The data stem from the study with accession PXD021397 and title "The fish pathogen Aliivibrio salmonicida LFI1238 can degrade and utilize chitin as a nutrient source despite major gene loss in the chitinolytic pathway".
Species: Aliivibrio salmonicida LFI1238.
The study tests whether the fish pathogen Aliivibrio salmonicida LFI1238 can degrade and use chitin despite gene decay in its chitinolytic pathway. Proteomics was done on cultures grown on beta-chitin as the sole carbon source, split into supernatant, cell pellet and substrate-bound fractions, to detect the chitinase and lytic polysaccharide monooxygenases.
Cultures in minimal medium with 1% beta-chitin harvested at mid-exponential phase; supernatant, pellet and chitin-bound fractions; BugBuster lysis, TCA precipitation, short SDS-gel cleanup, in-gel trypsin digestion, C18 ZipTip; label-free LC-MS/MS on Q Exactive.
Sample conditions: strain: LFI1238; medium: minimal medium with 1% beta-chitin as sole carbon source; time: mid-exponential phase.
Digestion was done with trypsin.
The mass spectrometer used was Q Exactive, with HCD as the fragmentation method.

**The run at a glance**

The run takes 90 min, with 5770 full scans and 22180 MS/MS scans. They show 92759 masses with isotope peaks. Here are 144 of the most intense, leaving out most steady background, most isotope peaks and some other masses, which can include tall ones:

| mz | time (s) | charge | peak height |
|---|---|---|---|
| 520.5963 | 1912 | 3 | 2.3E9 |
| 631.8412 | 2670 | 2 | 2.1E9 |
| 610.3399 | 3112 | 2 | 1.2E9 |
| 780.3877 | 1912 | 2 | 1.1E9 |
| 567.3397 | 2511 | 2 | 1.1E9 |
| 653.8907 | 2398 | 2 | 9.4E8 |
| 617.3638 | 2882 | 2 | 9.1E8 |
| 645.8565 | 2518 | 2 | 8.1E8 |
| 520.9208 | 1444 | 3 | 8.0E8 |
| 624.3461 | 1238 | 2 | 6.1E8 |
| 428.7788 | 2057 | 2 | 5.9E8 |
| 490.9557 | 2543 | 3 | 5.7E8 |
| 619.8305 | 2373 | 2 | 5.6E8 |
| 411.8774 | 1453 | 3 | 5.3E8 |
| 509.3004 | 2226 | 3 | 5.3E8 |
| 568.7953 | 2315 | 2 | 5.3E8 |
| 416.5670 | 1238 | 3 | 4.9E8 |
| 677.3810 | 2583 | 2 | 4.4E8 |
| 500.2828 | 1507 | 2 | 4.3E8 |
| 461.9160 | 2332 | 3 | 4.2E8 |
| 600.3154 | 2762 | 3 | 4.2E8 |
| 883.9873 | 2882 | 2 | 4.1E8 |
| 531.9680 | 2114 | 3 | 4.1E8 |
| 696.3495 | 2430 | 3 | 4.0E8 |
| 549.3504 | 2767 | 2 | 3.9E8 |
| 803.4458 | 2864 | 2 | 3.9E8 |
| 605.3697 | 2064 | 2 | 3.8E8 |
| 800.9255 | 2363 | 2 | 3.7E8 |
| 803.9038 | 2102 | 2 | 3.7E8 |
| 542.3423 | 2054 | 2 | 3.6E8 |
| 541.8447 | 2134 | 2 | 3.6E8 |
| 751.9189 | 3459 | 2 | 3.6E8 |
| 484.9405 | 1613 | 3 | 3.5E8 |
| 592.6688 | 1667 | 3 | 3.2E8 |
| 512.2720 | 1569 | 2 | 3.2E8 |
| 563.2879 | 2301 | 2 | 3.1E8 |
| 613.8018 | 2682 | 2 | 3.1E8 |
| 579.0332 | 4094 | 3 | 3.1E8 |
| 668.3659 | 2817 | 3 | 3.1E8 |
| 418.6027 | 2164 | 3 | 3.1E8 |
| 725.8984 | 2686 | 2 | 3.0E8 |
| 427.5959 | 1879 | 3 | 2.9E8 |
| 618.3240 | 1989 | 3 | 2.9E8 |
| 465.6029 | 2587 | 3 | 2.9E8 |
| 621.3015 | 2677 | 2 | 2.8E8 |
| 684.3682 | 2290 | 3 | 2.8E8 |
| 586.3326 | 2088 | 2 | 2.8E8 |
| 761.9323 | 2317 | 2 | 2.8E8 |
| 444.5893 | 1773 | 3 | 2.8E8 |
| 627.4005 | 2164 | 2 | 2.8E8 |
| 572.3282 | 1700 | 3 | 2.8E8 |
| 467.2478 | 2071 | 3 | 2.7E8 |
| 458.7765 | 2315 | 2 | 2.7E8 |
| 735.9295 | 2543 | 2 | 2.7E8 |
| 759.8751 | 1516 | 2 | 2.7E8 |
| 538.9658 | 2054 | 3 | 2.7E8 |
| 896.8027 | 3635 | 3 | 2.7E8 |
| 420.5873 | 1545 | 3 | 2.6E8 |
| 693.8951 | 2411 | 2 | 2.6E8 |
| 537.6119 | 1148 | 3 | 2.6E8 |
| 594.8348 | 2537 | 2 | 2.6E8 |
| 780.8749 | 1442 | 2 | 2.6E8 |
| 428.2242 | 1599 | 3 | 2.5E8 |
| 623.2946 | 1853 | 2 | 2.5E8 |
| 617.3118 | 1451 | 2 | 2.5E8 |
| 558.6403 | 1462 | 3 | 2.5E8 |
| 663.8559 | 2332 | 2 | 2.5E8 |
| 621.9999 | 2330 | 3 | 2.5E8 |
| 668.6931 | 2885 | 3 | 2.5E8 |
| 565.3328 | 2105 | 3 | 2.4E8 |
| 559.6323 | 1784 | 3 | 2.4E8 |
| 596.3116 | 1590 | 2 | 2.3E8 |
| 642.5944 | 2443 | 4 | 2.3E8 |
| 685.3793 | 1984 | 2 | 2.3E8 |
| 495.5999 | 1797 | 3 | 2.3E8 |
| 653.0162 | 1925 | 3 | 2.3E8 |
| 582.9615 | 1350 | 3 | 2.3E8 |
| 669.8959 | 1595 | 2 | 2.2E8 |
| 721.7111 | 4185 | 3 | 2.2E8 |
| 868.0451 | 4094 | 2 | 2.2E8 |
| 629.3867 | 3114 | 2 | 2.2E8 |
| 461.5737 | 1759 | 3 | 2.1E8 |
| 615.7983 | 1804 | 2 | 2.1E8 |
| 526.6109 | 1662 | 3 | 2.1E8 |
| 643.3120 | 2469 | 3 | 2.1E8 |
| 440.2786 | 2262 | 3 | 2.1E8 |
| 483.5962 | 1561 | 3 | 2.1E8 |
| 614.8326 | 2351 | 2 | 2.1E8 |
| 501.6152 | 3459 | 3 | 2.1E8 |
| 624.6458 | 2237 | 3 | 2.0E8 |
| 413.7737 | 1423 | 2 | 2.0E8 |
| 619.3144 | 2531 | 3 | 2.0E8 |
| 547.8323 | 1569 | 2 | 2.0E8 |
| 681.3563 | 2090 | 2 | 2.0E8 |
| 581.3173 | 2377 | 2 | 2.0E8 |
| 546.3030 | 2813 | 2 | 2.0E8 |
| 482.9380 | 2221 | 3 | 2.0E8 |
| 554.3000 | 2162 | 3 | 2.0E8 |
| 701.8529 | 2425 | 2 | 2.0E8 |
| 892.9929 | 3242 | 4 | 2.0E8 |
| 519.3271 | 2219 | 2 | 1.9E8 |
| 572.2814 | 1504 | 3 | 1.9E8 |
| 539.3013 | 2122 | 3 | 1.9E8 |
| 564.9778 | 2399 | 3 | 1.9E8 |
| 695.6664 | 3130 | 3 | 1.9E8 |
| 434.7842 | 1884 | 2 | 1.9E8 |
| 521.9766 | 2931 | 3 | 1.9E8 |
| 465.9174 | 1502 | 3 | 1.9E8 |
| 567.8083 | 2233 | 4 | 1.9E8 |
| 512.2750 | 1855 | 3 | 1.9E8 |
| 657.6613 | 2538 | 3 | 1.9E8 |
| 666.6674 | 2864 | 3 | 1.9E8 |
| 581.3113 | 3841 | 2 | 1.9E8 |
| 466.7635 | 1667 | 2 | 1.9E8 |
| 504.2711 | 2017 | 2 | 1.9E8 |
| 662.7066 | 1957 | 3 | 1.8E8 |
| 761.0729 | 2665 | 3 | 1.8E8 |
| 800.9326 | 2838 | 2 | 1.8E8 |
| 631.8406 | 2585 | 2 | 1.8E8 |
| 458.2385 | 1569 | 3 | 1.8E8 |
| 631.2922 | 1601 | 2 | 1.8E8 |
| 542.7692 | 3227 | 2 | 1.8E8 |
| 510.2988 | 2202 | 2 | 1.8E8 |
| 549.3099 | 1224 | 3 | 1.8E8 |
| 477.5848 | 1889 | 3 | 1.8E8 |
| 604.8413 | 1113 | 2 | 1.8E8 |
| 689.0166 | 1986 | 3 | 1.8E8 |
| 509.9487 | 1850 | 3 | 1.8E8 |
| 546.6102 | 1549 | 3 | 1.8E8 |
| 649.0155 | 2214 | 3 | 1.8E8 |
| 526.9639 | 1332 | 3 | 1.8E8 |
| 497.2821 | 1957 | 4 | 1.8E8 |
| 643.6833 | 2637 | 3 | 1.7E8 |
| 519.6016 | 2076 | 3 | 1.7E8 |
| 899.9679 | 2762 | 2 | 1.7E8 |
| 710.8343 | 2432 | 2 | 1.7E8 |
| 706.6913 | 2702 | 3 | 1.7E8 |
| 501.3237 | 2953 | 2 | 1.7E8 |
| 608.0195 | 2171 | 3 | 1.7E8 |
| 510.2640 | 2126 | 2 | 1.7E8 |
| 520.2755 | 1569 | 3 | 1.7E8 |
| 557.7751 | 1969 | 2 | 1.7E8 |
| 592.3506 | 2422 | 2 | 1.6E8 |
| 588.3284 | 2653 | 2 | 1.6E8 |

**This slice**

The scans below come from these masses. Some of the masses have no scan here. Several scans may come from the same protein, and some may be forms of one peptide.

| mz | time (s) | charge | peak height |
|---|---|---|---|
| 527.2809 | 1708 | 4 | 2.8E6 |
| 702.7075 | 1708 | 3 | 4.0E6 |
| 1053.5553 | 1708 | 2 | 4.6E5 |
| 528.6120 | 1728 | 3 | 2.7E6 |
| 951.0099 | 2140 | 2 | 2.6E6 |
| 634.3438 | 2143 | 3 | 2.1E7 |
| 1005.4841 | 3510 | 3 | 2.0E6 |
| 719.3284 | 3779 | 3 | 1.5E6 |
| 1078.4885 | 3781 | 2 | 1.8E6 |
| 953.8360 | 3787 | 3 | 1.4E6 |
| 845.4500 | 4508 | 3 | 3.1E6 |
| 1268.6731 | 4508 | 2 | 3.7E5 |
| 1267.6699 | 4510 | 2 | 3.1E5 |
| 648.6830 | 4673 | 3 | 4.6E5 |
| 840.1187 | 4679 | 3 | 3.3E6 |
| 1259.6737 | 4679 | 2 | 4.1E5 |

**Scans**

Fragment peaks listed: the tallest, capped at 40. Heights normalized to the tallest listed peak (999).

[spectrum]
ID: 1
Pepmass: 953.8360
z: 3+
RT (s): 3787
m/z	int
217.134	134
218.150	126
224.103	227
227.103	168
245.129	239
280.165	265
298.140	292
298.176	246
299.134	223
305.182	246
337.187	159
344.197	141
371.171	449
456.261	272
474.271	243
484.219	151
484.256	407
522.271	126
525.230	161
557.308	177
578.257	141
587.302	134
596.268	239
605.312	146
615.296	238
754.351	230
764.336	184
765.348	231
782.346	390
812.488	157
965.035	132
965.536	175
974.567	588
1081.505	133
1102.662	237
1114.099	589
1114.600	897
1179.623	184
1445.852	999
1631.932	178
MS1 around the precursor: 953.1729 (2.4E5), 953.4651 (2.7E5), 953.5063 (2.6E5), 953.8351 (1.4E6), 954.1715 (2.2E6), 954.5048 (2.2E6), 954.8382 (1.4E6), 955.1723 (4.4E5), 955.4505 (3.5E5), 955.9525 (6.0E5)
Fragment ions:
* 218.150 = y2 +AK
* 305.182 = y3 +S
* 974.567 = y9
* 1102.662 = y10 +K
* 1445.852 = y13 +PFV
* 1631.932 = y14 +W
* 965.035 = y17 2+ +PEA
* 1114.099 = y21 2+
* 1179.623 = y22 2+ +M
* 371.171 = b4-H2O
* 484.256 = b5-H2O
* 615.296 = b6-H2O
* 217.134 = internal PF-CO
* 227.103 = internal PE
* 245.129 = internal PF
* 280.165 = internal PSI-H2O
* 298.140 = internal PEA
* 298.176 = internal PSI
* 299.134 = internal PGGS
* 344.197 = internal PFV
* 484.219 = internal PEAW
* 525.230 = internal PGGSPE
* 557.308 = internal PIFQA
* 965.536 = y17 2+ M+1
* 1114.600 = y21 2+ M+1
Candidate: FGPSIMPGGSPEAWPFVKPIFQAISAK (prob. 90%)
Source protein: 6-phosphogluconate dehydrogenase, decarboxylating (gnd, B6ERV5)

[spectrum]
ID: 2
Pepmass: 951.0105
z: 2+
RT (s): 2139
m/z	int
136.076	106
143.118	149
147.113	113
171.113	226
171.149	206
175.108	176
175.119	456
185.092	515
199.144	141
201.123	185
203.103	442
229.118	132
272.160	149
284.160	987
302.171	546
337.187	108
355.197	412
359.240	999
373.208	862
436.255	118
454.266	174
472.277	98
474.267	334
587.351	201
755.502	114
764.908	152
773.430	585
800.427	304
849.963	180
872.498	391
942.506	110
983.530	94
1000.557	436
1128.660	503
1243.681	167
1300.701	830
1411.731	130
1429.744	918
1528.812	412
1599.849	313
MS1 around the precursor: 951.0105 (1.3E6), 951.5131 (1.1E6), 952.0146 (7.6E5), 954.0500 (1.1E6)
Fragment ions:
* 175.119 = y1 +R
* 359.240 = y3 +AL
* 474.267 = y4 +D
* 587.351 = y5 +I
* 773.430 = y6 +W
* 872.498 = y7 +V
* 1000.557 = y8 +Q
* 1128.660 = y9 +K
* 1243.681 = y10 +D
* 1300.701 = y11 +G
* 1429.744 = y12 +E
* 1528.812 = y13 +V
* 764.908 = y13 2+
* 1599.849 = y14 +A
* 800.427 = y14 2+
* 849.963 = y15 2+ +V
* 203.103 = b2 +TT
* 302.171 = b3 +V
* 373.208 = b4 +A
* 472.277 = b5 +V
* 983.530 = y8-NH3
* 1411.731 = y12-H2O
* 185.092 = b2-H2O
* 284.160 = b3-H2O
* 355.197 = b4-H2O
* 454.266 = b5-H2O
* 175.108 = a2
* 143.118 = internal VA-CO
* 171.113 = internal VA
* 201.123 = internal TV
* 229.118 = internal VE
* 272.160 = internal TVA
Candidate: TTVAVEGDKQVWIDALR (prob. 99%)
Source protein: 6-phosphogluconate dehydrogenase, decarboxylating (gnd, B6ERV5)

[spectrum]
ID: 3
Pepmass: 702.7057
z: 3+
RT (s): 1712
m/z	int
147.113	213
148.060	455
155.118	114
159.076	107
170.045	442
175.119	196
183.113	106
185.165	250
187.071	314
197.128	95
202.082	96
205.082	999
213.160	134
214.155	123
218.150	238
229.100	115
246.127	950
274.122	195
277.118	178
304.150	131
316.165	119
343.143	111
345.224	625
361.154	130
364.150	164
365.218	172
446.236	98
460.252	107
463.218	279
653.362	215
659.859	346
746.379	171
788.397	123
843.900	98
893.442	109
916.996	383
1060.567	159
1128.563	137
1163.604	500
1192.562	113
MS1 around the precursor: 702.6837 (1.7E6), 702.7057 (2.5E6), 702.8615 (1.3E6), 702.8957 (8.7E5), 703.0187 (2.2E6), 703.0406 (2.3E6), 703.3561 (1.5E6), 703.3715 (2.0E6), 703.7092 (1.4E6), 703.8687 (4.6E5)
Fragment ions:
* 147.113 = y1 +K
* 218.150 = y2 +A
* 365.218 = y3 +F
* 183.113 = y3 2+
* 659.859 = y11 2+
* 916.996 = y16 2+
* 274.122 = b2 +C(+57.02)L
* 361.154 = b3 +S
* 788.397 = b7
* 343.143 = b3-H2O
* 246.127 = a2
* 460.252 = internal QLFA
Candidate: C(+57.02)LSALKDQRVEAEQLFAK (prob. 90%)
Source protein: 6-phosphogluconate dehydrogenase, decarboxylating (gnd, B6ERV5)

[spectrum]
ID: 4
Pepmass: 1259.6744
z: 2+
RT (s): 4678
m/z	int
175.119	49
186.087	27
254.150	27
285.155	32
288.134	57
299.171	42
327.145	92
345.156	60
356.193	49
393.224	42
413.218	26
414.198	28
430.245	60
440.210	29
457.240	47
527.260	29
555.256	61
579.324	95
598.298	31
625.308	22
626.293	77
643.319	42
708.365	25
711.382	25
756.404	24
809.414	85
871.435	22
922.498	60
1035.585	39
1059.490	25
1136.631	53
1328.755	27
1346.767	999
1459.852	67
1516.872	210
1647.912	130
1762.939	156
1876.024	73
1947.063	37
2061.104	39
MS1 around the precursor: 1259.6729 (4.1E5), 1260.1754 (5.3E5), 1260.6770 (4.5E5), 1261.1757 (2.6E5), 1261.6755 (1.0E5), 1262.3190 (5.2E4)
Fragment ions:
* 175.119 = y1 +R
* 393.224 = y3 +FA
* 579.324 = y5 +SV
* 708.365 = y6 +E
* 809.414 = y7 +T
* 922.498 = y8 +I
* 1035.585 = y9 +L
* 1136.631 = y10 +T
* 1346.767 = y12 +PL
* 1459.852 = y13 +I
* 1516.872 = y14 +G
* 1647.912 = y15 +M
* 1762.939 = y16 +D
* 1876.024 = y17 +L
* 1947.063 = y18 +A
* 2061.104 = y19 +N
* 288.134 = b2 +WT
* 345.156 = b3 +G
* 643.319 = b6 +INA
* 756.404 = b7 +L
* 871.435 = b8 +D
* 1059.490 = b10 +MG
* 1328.755 = y12-H2O
* 327.145 = b3-H2O
* 555.256 = b5-NH3
* 625.308 = b6-H2O
* 626.293 = b6-NH3
* 186.087 = internal NA
* 285.155 = internal GIN
* 299.171 = internal INA
* 356.193 = internal GINA
* 414.198 = internal NALD
Candidate: WTGINALDMGIPLTLITESVFAR (prob. 99%)
Source protein: 6-phosphogluconate dehydrogenase, decarboxylating (gnd, B6ERV5)

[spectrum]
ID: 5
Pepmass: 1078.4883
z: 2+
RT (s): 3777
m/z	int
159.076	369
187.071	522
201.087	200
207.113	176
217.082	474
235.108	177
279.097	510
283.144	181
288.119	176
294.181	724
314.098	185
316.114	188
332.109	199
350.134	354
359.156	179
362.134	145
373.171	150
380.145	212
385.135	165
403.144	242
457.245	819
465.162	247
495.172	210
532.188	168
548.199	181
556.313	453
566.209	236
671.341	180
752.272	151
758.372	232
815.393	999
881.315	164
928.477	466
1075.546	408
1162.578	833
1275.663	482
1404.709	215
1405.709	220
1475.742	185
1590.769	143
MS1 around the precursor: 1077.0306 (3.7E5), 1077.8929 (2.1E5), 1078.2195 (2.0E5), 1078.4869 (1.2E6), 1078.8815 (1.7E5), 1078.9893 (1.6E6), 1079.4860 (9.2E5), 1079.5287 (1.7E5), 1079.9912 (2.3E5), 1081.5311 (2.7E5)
Fragment ions:
* 294.181 = y2 +FK
* 457.245 = y3 +Y
* 556.313 = y4 +V
* 671.341 = y5 +D
* 758.372 = y6 +S
* 815.393 = y7 +G
* 928.477 = y8 +L
* 1075.546 = y9 +F
* 1162.578 = y10 +S
* 1275.663 = y11 +L
* 1404.709 = y12 +E
* 1475.742 = y13 +A
* 1590.769 = y14 +D
* 187.071 = b2 +DA
* 350.134 = b3 +Y
* 465.162 = b4 +D
* 566.209 = b5 +T
* 752.272 = b7 +DA
* 881.315 = b8 +E
* 548.199 = b5-H2O
* 159.076 = a2
* 201.087 = internal AE
* 207.113 = internal AY-CO
* 217.082 = internal DT
* 235.108 = internal AY
* 279.097 = internal YD
* 288.119 = internal TDA
* 314.098 = internal DTD-H2O
* 316.114 = internal DAE
* 332.109 = internal DTD
* 359.156 = internal GSDV
* 362.134 = internal YDT-H2O
* 373.171 = internal LGSD
* 380.145 = internal YDT
* 403.144 = internal DTDA
* 495.172 = internal YDTD
* 1405.709 = y12 M+1
Candidate: DAYDTDAELSFLGSDVYFK (prob. 99%)
Source protein: 6-phosphogluconate dehydrogenase, decarboxylating (gnd, B6ERV5)

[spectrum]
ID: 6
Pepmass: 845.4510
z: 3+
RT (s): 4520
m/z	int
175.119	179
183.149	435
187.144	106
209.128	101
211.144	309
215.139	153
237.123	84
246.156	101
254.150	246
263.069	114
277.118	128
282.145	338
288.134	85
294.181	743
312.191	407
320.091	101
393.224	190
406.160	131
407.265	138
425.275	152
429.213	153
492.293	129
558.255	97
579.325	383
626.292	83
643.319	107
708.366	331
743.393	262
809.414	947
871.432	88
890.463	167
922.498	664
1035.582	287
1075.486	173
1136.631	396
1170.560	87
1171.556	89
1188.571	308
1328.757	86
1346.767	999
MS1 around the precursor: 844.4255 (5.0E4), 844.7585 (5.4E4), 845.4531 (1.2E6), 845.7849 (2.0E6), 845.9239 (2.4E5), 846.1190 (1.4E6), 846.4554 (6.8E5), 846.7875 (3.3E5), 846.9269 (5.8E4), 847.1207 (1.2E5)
Compared with scan 4, this peptide measures about 16.00 Da heavier. Shared peaks include that scan's y3, y5, y6, y7, y8, y9, y10 and y12. Shifted by that mass: scan 4's b10 to 1075.486.
Fragment ions:
* 175.119 = y1 +R
* 246.156 = y2 +A
* 393.224 = y3 +F
* 492.293 = y4 +V
* 579.325 = y5 +S
* 708.366 = y6 +E
* 809.414 = y7 +T
* 922.498 = y8 +I
* 1035.582 = y9 +L
* 1136.631 = y10 +T
* 1346.767 = y12 +PL
* 288.134 = b2 +WT
* 643.319 = b6
* 871.432 = b8 +LD
* 1075.486 = b10 +M(+15.99)G
* 1188.571 = b11 +I
* 1328.757 = y12-H2O
* 626.292 = b6-NH3
* 1170.560 = b11-H2O
* 183.149 = internal IP-CO
* 187.144 = internal LT-CO
* 211.144 = internal IP
* 215.139 = internal LT
* 263.069 = internal DM(+15.99)
* 294.181 = internal PLT-H2O
* 312.191 = internal PLT
* 320.091 = internal DM(+15.99)G
* 425.275 = internal IPLT
* 1171.556 = b11-H2O M+1
Candidate: WTGINALDM(+15.99)GIPLTLITESVFAR (prob. 99%)
Source protein: 6-phosphogluconate dehydrogenase, decarboxylating (gnd, B6ERV5)

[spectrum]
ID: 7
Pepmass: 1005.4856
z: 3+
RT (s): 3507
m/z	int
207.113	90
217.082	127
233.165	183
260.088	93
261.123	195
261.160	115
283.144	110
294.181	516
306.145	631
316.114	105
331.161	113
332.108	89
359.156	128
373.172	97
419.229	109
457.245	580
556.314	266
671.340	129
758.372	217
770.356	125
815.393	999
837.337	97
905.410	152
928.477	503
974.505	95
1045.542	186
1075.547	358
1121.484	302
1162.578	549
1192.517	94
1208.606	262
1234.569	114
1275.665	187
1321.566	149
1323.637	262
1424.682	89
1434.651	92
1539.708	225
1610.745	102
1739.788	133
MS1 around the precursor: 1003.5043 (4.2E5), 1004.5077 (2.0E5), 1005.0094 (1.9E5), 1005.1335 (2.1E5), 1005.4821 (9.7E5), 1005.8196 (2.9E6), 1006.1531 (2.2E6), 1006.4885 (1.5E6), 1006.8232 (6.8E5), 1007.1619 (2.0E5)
Relative to scan 5, this peptide measures about 858.47 Da heavier. Recurring here: that scan's y4, y5, y6, y7, y8, y9, y10 and y11. Moved by the same mass: scan 5's b2 to 1045.542 (b10 here), b3 to 1208.606 (b11 here), b4 to 1323.637 (b12 here), b5 to 1424.682 (b13 here), b7 to 1610.745 (b15 here).
Fragment ions:
* 294.181 = y2 +FK
* 457.245 = y3 +Y
* 556.314 = y4 +V
* 671.340 = y5 +D
* 758.372 = y6 +S
* 815.393 = y7 +G
* 928.477 = y8 +L
* 1075.547 = y9 +F
* 1162.578 = y10 +S
* 1275.665 = y11 +L
* 306.145 = b3 +SAF
* 419.229 = b4 +L
* 974.505 = b9
* 1045.542 = b10 +A
* 1208.606 = b11 +Y
* 1323.637 = b12 +D
* 1424.682 = b13 +T
* 1539.708 = b14 +D
* 770.356 = b14 2+
* 1610.745 = b15 +A
* 1739.788 = b16 +E
* 217.082 = internal DT
* 233.165 = internal FL-CO
* 260.088 = internal GSD
* 261.160 = internal FL
* 316.114 = internal DAE
* 332.108 = internal DTD
* 359.156 = internal GSDV
* 373.172 = internal LGSD
Candidate: SAFLGNIRDAYDTDAELSFLGSDVYFK (prob. 99%)
Source protein: 6-phosphogluconate dehydrogenase, decarboxylating (gnd, B6ERV5)

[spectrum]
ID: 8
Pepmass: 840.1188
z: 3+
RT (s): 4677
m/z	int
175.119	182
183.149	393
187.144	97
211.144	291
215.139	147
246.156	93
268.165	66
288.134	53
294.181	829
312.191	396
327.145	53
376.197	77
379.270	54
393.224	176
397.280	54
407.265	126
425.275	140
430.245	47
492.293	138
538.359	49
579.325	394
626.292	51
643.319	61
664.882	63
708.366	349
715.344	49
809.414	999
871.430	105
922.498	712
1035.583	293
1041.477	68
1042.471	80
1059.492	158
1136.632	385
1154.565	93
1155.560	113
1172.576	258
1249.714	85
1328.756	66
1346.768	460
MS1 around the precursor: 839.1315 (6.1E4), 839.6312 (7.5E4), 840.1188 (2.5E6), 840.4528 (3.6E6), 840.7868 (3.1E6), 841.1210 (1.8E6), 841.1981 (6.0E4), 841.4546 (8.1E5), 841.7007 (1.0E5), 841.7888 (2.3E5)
Same neutral mass as scan 4, at another charge and at about the same time. Recurring here: scan 4's y3, y5, y6, y7, y8, y9, y10 and y12.
Fragment ions:
* 175.119 = y1 +R
* 246.156 = y2 +A
* 393.224 = y3 +F
* 492.293 = y4 +V
* 579.325 = y5 +S
* 708.366 = y6 +E
* 809.414 = y7 +T
* 922.498 = y8 +I
* 1035.583 = y9 +L
* 1136.632 = y10 +T
* 1249.714 = y11 +L
* 1346.768 = y12 +P
* 288.134 = b2 +WT
* 643.319 = b6
* 871.430 = b8 +LD
* 1059.492 = b10 +MG
* 1172.576 = b11 +I
* 376.197 = y3-NH3
* 1328.756 = y12-H2O
* 664.882 = y12-H2O 2+
* 327.145 = b3-H2O
* 626.292 = b6-NH3
* 1041.477 = b10-H2O
* 1042.471 = b10-NH3
* 1154.565 = b11-H2O
* 1155.560 = b11-NH3
* 183.149 = internal IP-CO
* 187.144 = internal LT-CO
* 211.144 = internal IP
* 215.139 = internal LT
* 268.165 = internal GIP
* 294.181 = internal PLT-H2O
* 312.191 = internal PLT
* 425.275 = internal IPLT
* 538.359 = internal PLTLI
Candidate: WTGINALDMGIPLTLITESVFAR (prob. 99%)
Source protein: 6-phosphogluconate dehydrogenase, decarboxylating (gnd, B6ERV5)

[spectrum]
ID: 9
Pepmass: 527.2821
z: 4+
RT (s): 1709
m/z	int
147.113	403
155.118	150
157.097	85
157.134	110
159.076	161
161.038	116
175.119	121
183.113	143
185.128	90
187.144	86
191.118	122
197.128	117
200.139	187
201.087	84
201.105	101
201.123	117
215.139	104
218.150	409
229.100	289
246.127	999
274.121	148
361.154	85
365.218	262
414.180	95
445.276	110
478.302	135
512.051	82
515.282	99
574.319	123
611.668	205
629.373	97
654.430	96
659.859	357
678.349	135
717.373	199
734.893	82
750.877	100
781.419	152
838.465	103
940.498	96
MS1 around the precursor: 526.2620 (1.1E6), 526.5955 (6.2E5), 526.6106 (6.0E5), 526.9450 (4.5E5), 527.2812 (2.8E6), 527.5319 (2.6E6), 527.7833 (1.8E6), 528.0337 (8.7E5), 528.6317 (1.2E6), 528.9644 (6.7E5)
Same neutral mass as scan 3, in a different charge state and at about the same time. Shared peaks include that scan's b2, b3, y1, y2, y3, y3 2+ and y11 2+.
Fragment ions:
* 147.113 = y1 +K
* 218.150 = y2 +A
* 365.218 = y3 +F
* 183.113 = y3 2+
* 478.302 = y4 +L
* 659.859 = y11 2+
* 717.373 = y12 2+ +D
* 781.419 = y13 2+ +K
* 611.668 = y16 3+ +SAL
* 274.121 = b2 +C(+57.02)L
* 361.154 = b3 +S
* 750.877 = b13 2+
* 200.139 = y2-H2O
* 201.123 = y2-NH3
* 414.180 = b4-H2O
* 246.127 = a2
* 157.134 = internal AL-CO
* 159.076 = internal SA
* 185.128 = internal AL
* 201.087 = internal EA
Candidate: C(+57.02)LSALKDQRVEAEQLFAK (prob. 99%)
Source protein: 6-phosphogluconate dehydrogenase, decarboxylating (gnd, B6ERV5)

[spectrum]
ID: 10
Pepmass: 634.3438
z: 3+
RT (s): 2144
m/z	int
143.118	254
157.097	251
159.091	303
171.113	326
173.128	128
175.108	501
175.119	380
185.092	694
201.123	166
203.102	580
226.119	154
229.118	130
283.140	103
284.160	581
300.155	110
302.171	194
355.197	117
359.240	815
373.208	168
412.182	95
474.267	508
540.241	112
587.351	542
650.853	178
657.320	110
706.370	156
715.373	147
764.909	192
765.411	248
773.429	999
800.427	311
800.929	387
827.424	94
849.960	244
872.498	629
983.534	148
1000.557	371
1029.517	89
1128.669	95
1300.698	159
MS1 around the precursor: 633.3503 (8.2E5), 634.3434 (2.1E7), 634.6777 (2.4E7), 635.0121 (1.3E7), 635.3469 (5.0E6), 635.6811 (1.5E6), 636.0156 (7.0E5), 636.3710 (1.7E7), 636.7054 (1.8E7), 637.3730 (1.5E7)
The same neutral mass as scan 2, in a different charge state and at about the same time. Shared peaks include scan 2's y5, y6, y7, y8, y11, y13 2+, y14 2+ and y15 2+.
Fragment ions:
* 175.119 = y1 +R
* 359.240 = y3 +AL
* 474.267 = y4 +D
* 587.351 = y5 +I
* 773.429 = y6 +W
* 872.498 = y7 +V
* 1000.557 = y8 +Q
* 1300.698 = y11 +GDK
* 650.853 = y11 2+
* 715.373 = y12 2+ +E
* 764.909 = y13 2+ +V
* 800.427 = y14 2+ +A
* 849.960 = y15 2+ +V
* 203.102 = b2 +TT
* 302.171 = b3 +V
* 373.208 = b4 +A
* 1029.517 = b10
* 983.534 = y8-NH3
* 706.370 = y12-H2O 2+
* 185.092 = b2-H2O
* 284.160 = b3-H2O
* 355.197 = b4-H2O
* 175.108 = a2
* 143.118 = internal VA-CO
* 171.113 = internal VA
* 173.128 = internal TV-CO
* 201.123 = internal TV
* 229.118 = internal VE
* 300.155 = internal AVE
* 159.091 = immonium W
* 765.411 = y13 2+ M+1
* 800.929 = y14 2+ M+1
Candidate: TTVAVEGDKQVWIDALR (prob. 99%)
Source protein: 6-phosphogluconate dehydrogenase, decarboxylating (gnd, B6ERV5)

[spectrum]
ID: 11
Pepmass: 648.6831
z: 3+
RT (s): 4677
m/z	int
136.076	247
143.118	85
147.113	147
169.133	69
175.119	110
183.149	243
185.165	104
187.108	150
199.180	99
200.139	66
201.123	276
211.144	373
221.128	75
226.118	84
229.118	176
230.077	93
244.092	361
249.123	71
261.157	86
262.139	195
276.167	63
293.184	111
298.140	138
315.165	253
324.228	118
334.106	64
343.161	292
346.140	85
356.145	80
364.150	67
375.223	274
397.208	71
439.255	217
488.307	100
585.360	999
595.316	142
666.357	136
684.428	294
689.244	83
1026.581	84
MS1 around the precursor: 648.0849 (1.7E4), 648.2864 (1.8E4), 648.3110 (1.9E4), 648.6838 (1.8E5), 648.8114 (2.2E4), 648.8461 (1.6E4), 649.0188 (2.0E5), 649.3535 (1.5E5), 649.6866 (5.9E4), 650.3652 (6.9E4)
Fragment ions:
* 147.113 = y1 +K
* 262.139 = y2 +D
* 375.223 = y3 +L
* 488.307 = y4 +L
* 585.360 = y5 +P
* 293.184 = y5 2+
* 684.428 = y6 +V
* 1026.581 = y9 +DNL
* 244.092 = b3 +AGD
* 343.161 = b4 +V
* 315.165 = a4
* 183.149 = internal PL-CO
* 201.123 = internal ID-CO
* 211.144 = internal PL
* 221.128 = internal TF-CO
* 229.118 = internal ID
* 230.077 = internal DN
* 249.123 = internal TF
* 324.228 = internal PLL
* 346.140 = internal DTF-H2O
* 364.150 = internal DTF
* 439.255 = internal PLLD
Candidate: AGDVVDTFIDNLVPLLDK (prob. 99%)
Source protein: 6-phosphogluconate dehydrogenase, decarboxylating (gnd, B6ERV5)

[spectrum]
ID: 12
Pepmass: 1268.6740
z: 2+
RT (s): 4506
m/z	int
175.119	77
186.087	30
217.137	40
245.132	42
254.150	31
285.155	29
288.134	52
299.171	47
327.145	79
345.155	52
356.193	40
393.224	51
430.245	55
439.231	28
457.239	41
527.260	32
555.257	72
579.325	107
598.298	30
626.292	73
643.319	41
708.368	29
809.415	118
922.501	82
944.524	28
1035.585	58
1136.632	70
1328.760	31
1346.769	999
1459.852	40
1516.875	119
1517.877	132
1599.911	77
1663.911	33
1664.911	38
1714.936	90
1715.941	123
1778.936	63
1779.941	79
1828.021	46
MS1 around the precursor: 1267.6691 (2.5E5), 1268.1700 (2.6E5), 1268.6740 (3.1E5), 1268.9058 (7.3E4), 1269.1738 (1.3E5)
Fragment ions:
* 175.119 = y1 +R
* 393.224 = y3 +FA
* 579.325 = y5 +SV
* 708.368 = y6 +E
* 809.415 = y7 +T
* 922.501 = y8 +I
* 1035.585 = y9 +L
* 1136.632 = y10 +T
* 1346.769 = y12 +PL
* 1459.852 = y13 +I
* 1516.875 = y14 +G
* 1663.911 = y15 +M(+15.99)
* 1778.936 = y16 +D
* 288.134 = b2 +WT
* 345.155 = b3 +G
* 643.319 = b6 +INA
* 1328.760 = y12-H2O
* 1599.911 = y15-CH4SO
* 1714.936 = y16-CH4SO
* 1828.021 = y17-CH4SO
* 327.145 = b3-H2O
* 555.257 = b5-NH3
* 626.292 = b6-NH3
* 186.087 = internal NA
* 285.155 = internal GIN
* 299.171 = internal INA
* 356.193 = internal GINA
* 1517.877 = y14 M+1
* 1664.911 = y15 M+1
* 1715.941 = y16-CH4SO M+1
* 1779.941 = y16 M+1
Candidate: WTGINALDM(+15.99)GIPLTLITESVFAR selected as M+2 (prob. 99%)
Source protein: 6-phosphogluconate dehydrogenase, decarboxylating (gnd, B6ERV5)

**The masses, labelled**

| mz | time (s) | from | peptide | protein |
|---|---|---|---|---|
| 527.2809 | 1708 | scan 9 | C(+57.02)LSALKDQRVEAEQLFAK | gnd |
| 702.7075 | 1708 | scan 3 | C(+57.02)LSALKDQRVEAEQLFAK | gnd |
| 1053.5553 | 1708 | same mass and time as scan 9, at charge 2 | C(+57.02)LSALKDQRVEAEQLFAK | gnd |
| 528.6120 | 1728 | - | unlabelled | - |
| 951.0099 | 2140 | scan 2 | TTVAVEGDKQVWIDALR | gnd |
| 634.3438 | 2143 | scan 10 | TTVAVEGDKQVWIDALR | gnd |
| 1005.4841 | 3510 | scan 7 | SAFLGNIRDAYDTDAELSFLGSDVYFK | gnd |
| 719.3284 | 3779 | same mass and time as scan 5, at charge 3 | DAYDTDAELSFLGSDVYFK | gnd |
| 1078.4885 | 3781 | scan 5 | DAYDTDAELSFLGSDVYFK | gnd |
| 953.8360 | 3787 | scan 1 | FGPSIMPGGSPEAWPFVKPIFQAISAK | gnd |
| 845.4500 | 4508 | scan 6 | WTGINALDM(+15.99)GIPLTLITESVFAR | gnd |
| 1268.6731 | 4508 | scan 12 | WTGINALDM(+15.99)GIPLTLITESVFAR selected as M+2 | gnd |
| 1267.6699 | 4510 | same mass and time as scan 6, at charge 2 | WTGINALDM(+15.99)GIPLTLITESVFAR | gnd |
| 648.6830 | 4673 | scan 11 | AGDVVDTFIDNLVPLLDK | gnd |
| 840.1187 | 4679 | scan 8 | WTGINALDMGIPLTLITESVFAR | gnd |
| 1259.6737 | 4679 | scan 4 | WTGINALDMGIPLTLITESVFAR | gnd |

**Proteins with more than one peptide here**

- Scans 1, 2, 3, 4, 5, 6, 7, 8, 9, 10, 11 and 12: 7 peptides of 6-phosphogluconate dehydrogenase, decarboxylating (gnd, B6ERV5). These scans cover residues 76-93, 136-162, 265-322 and 368-394 of its 482 residues.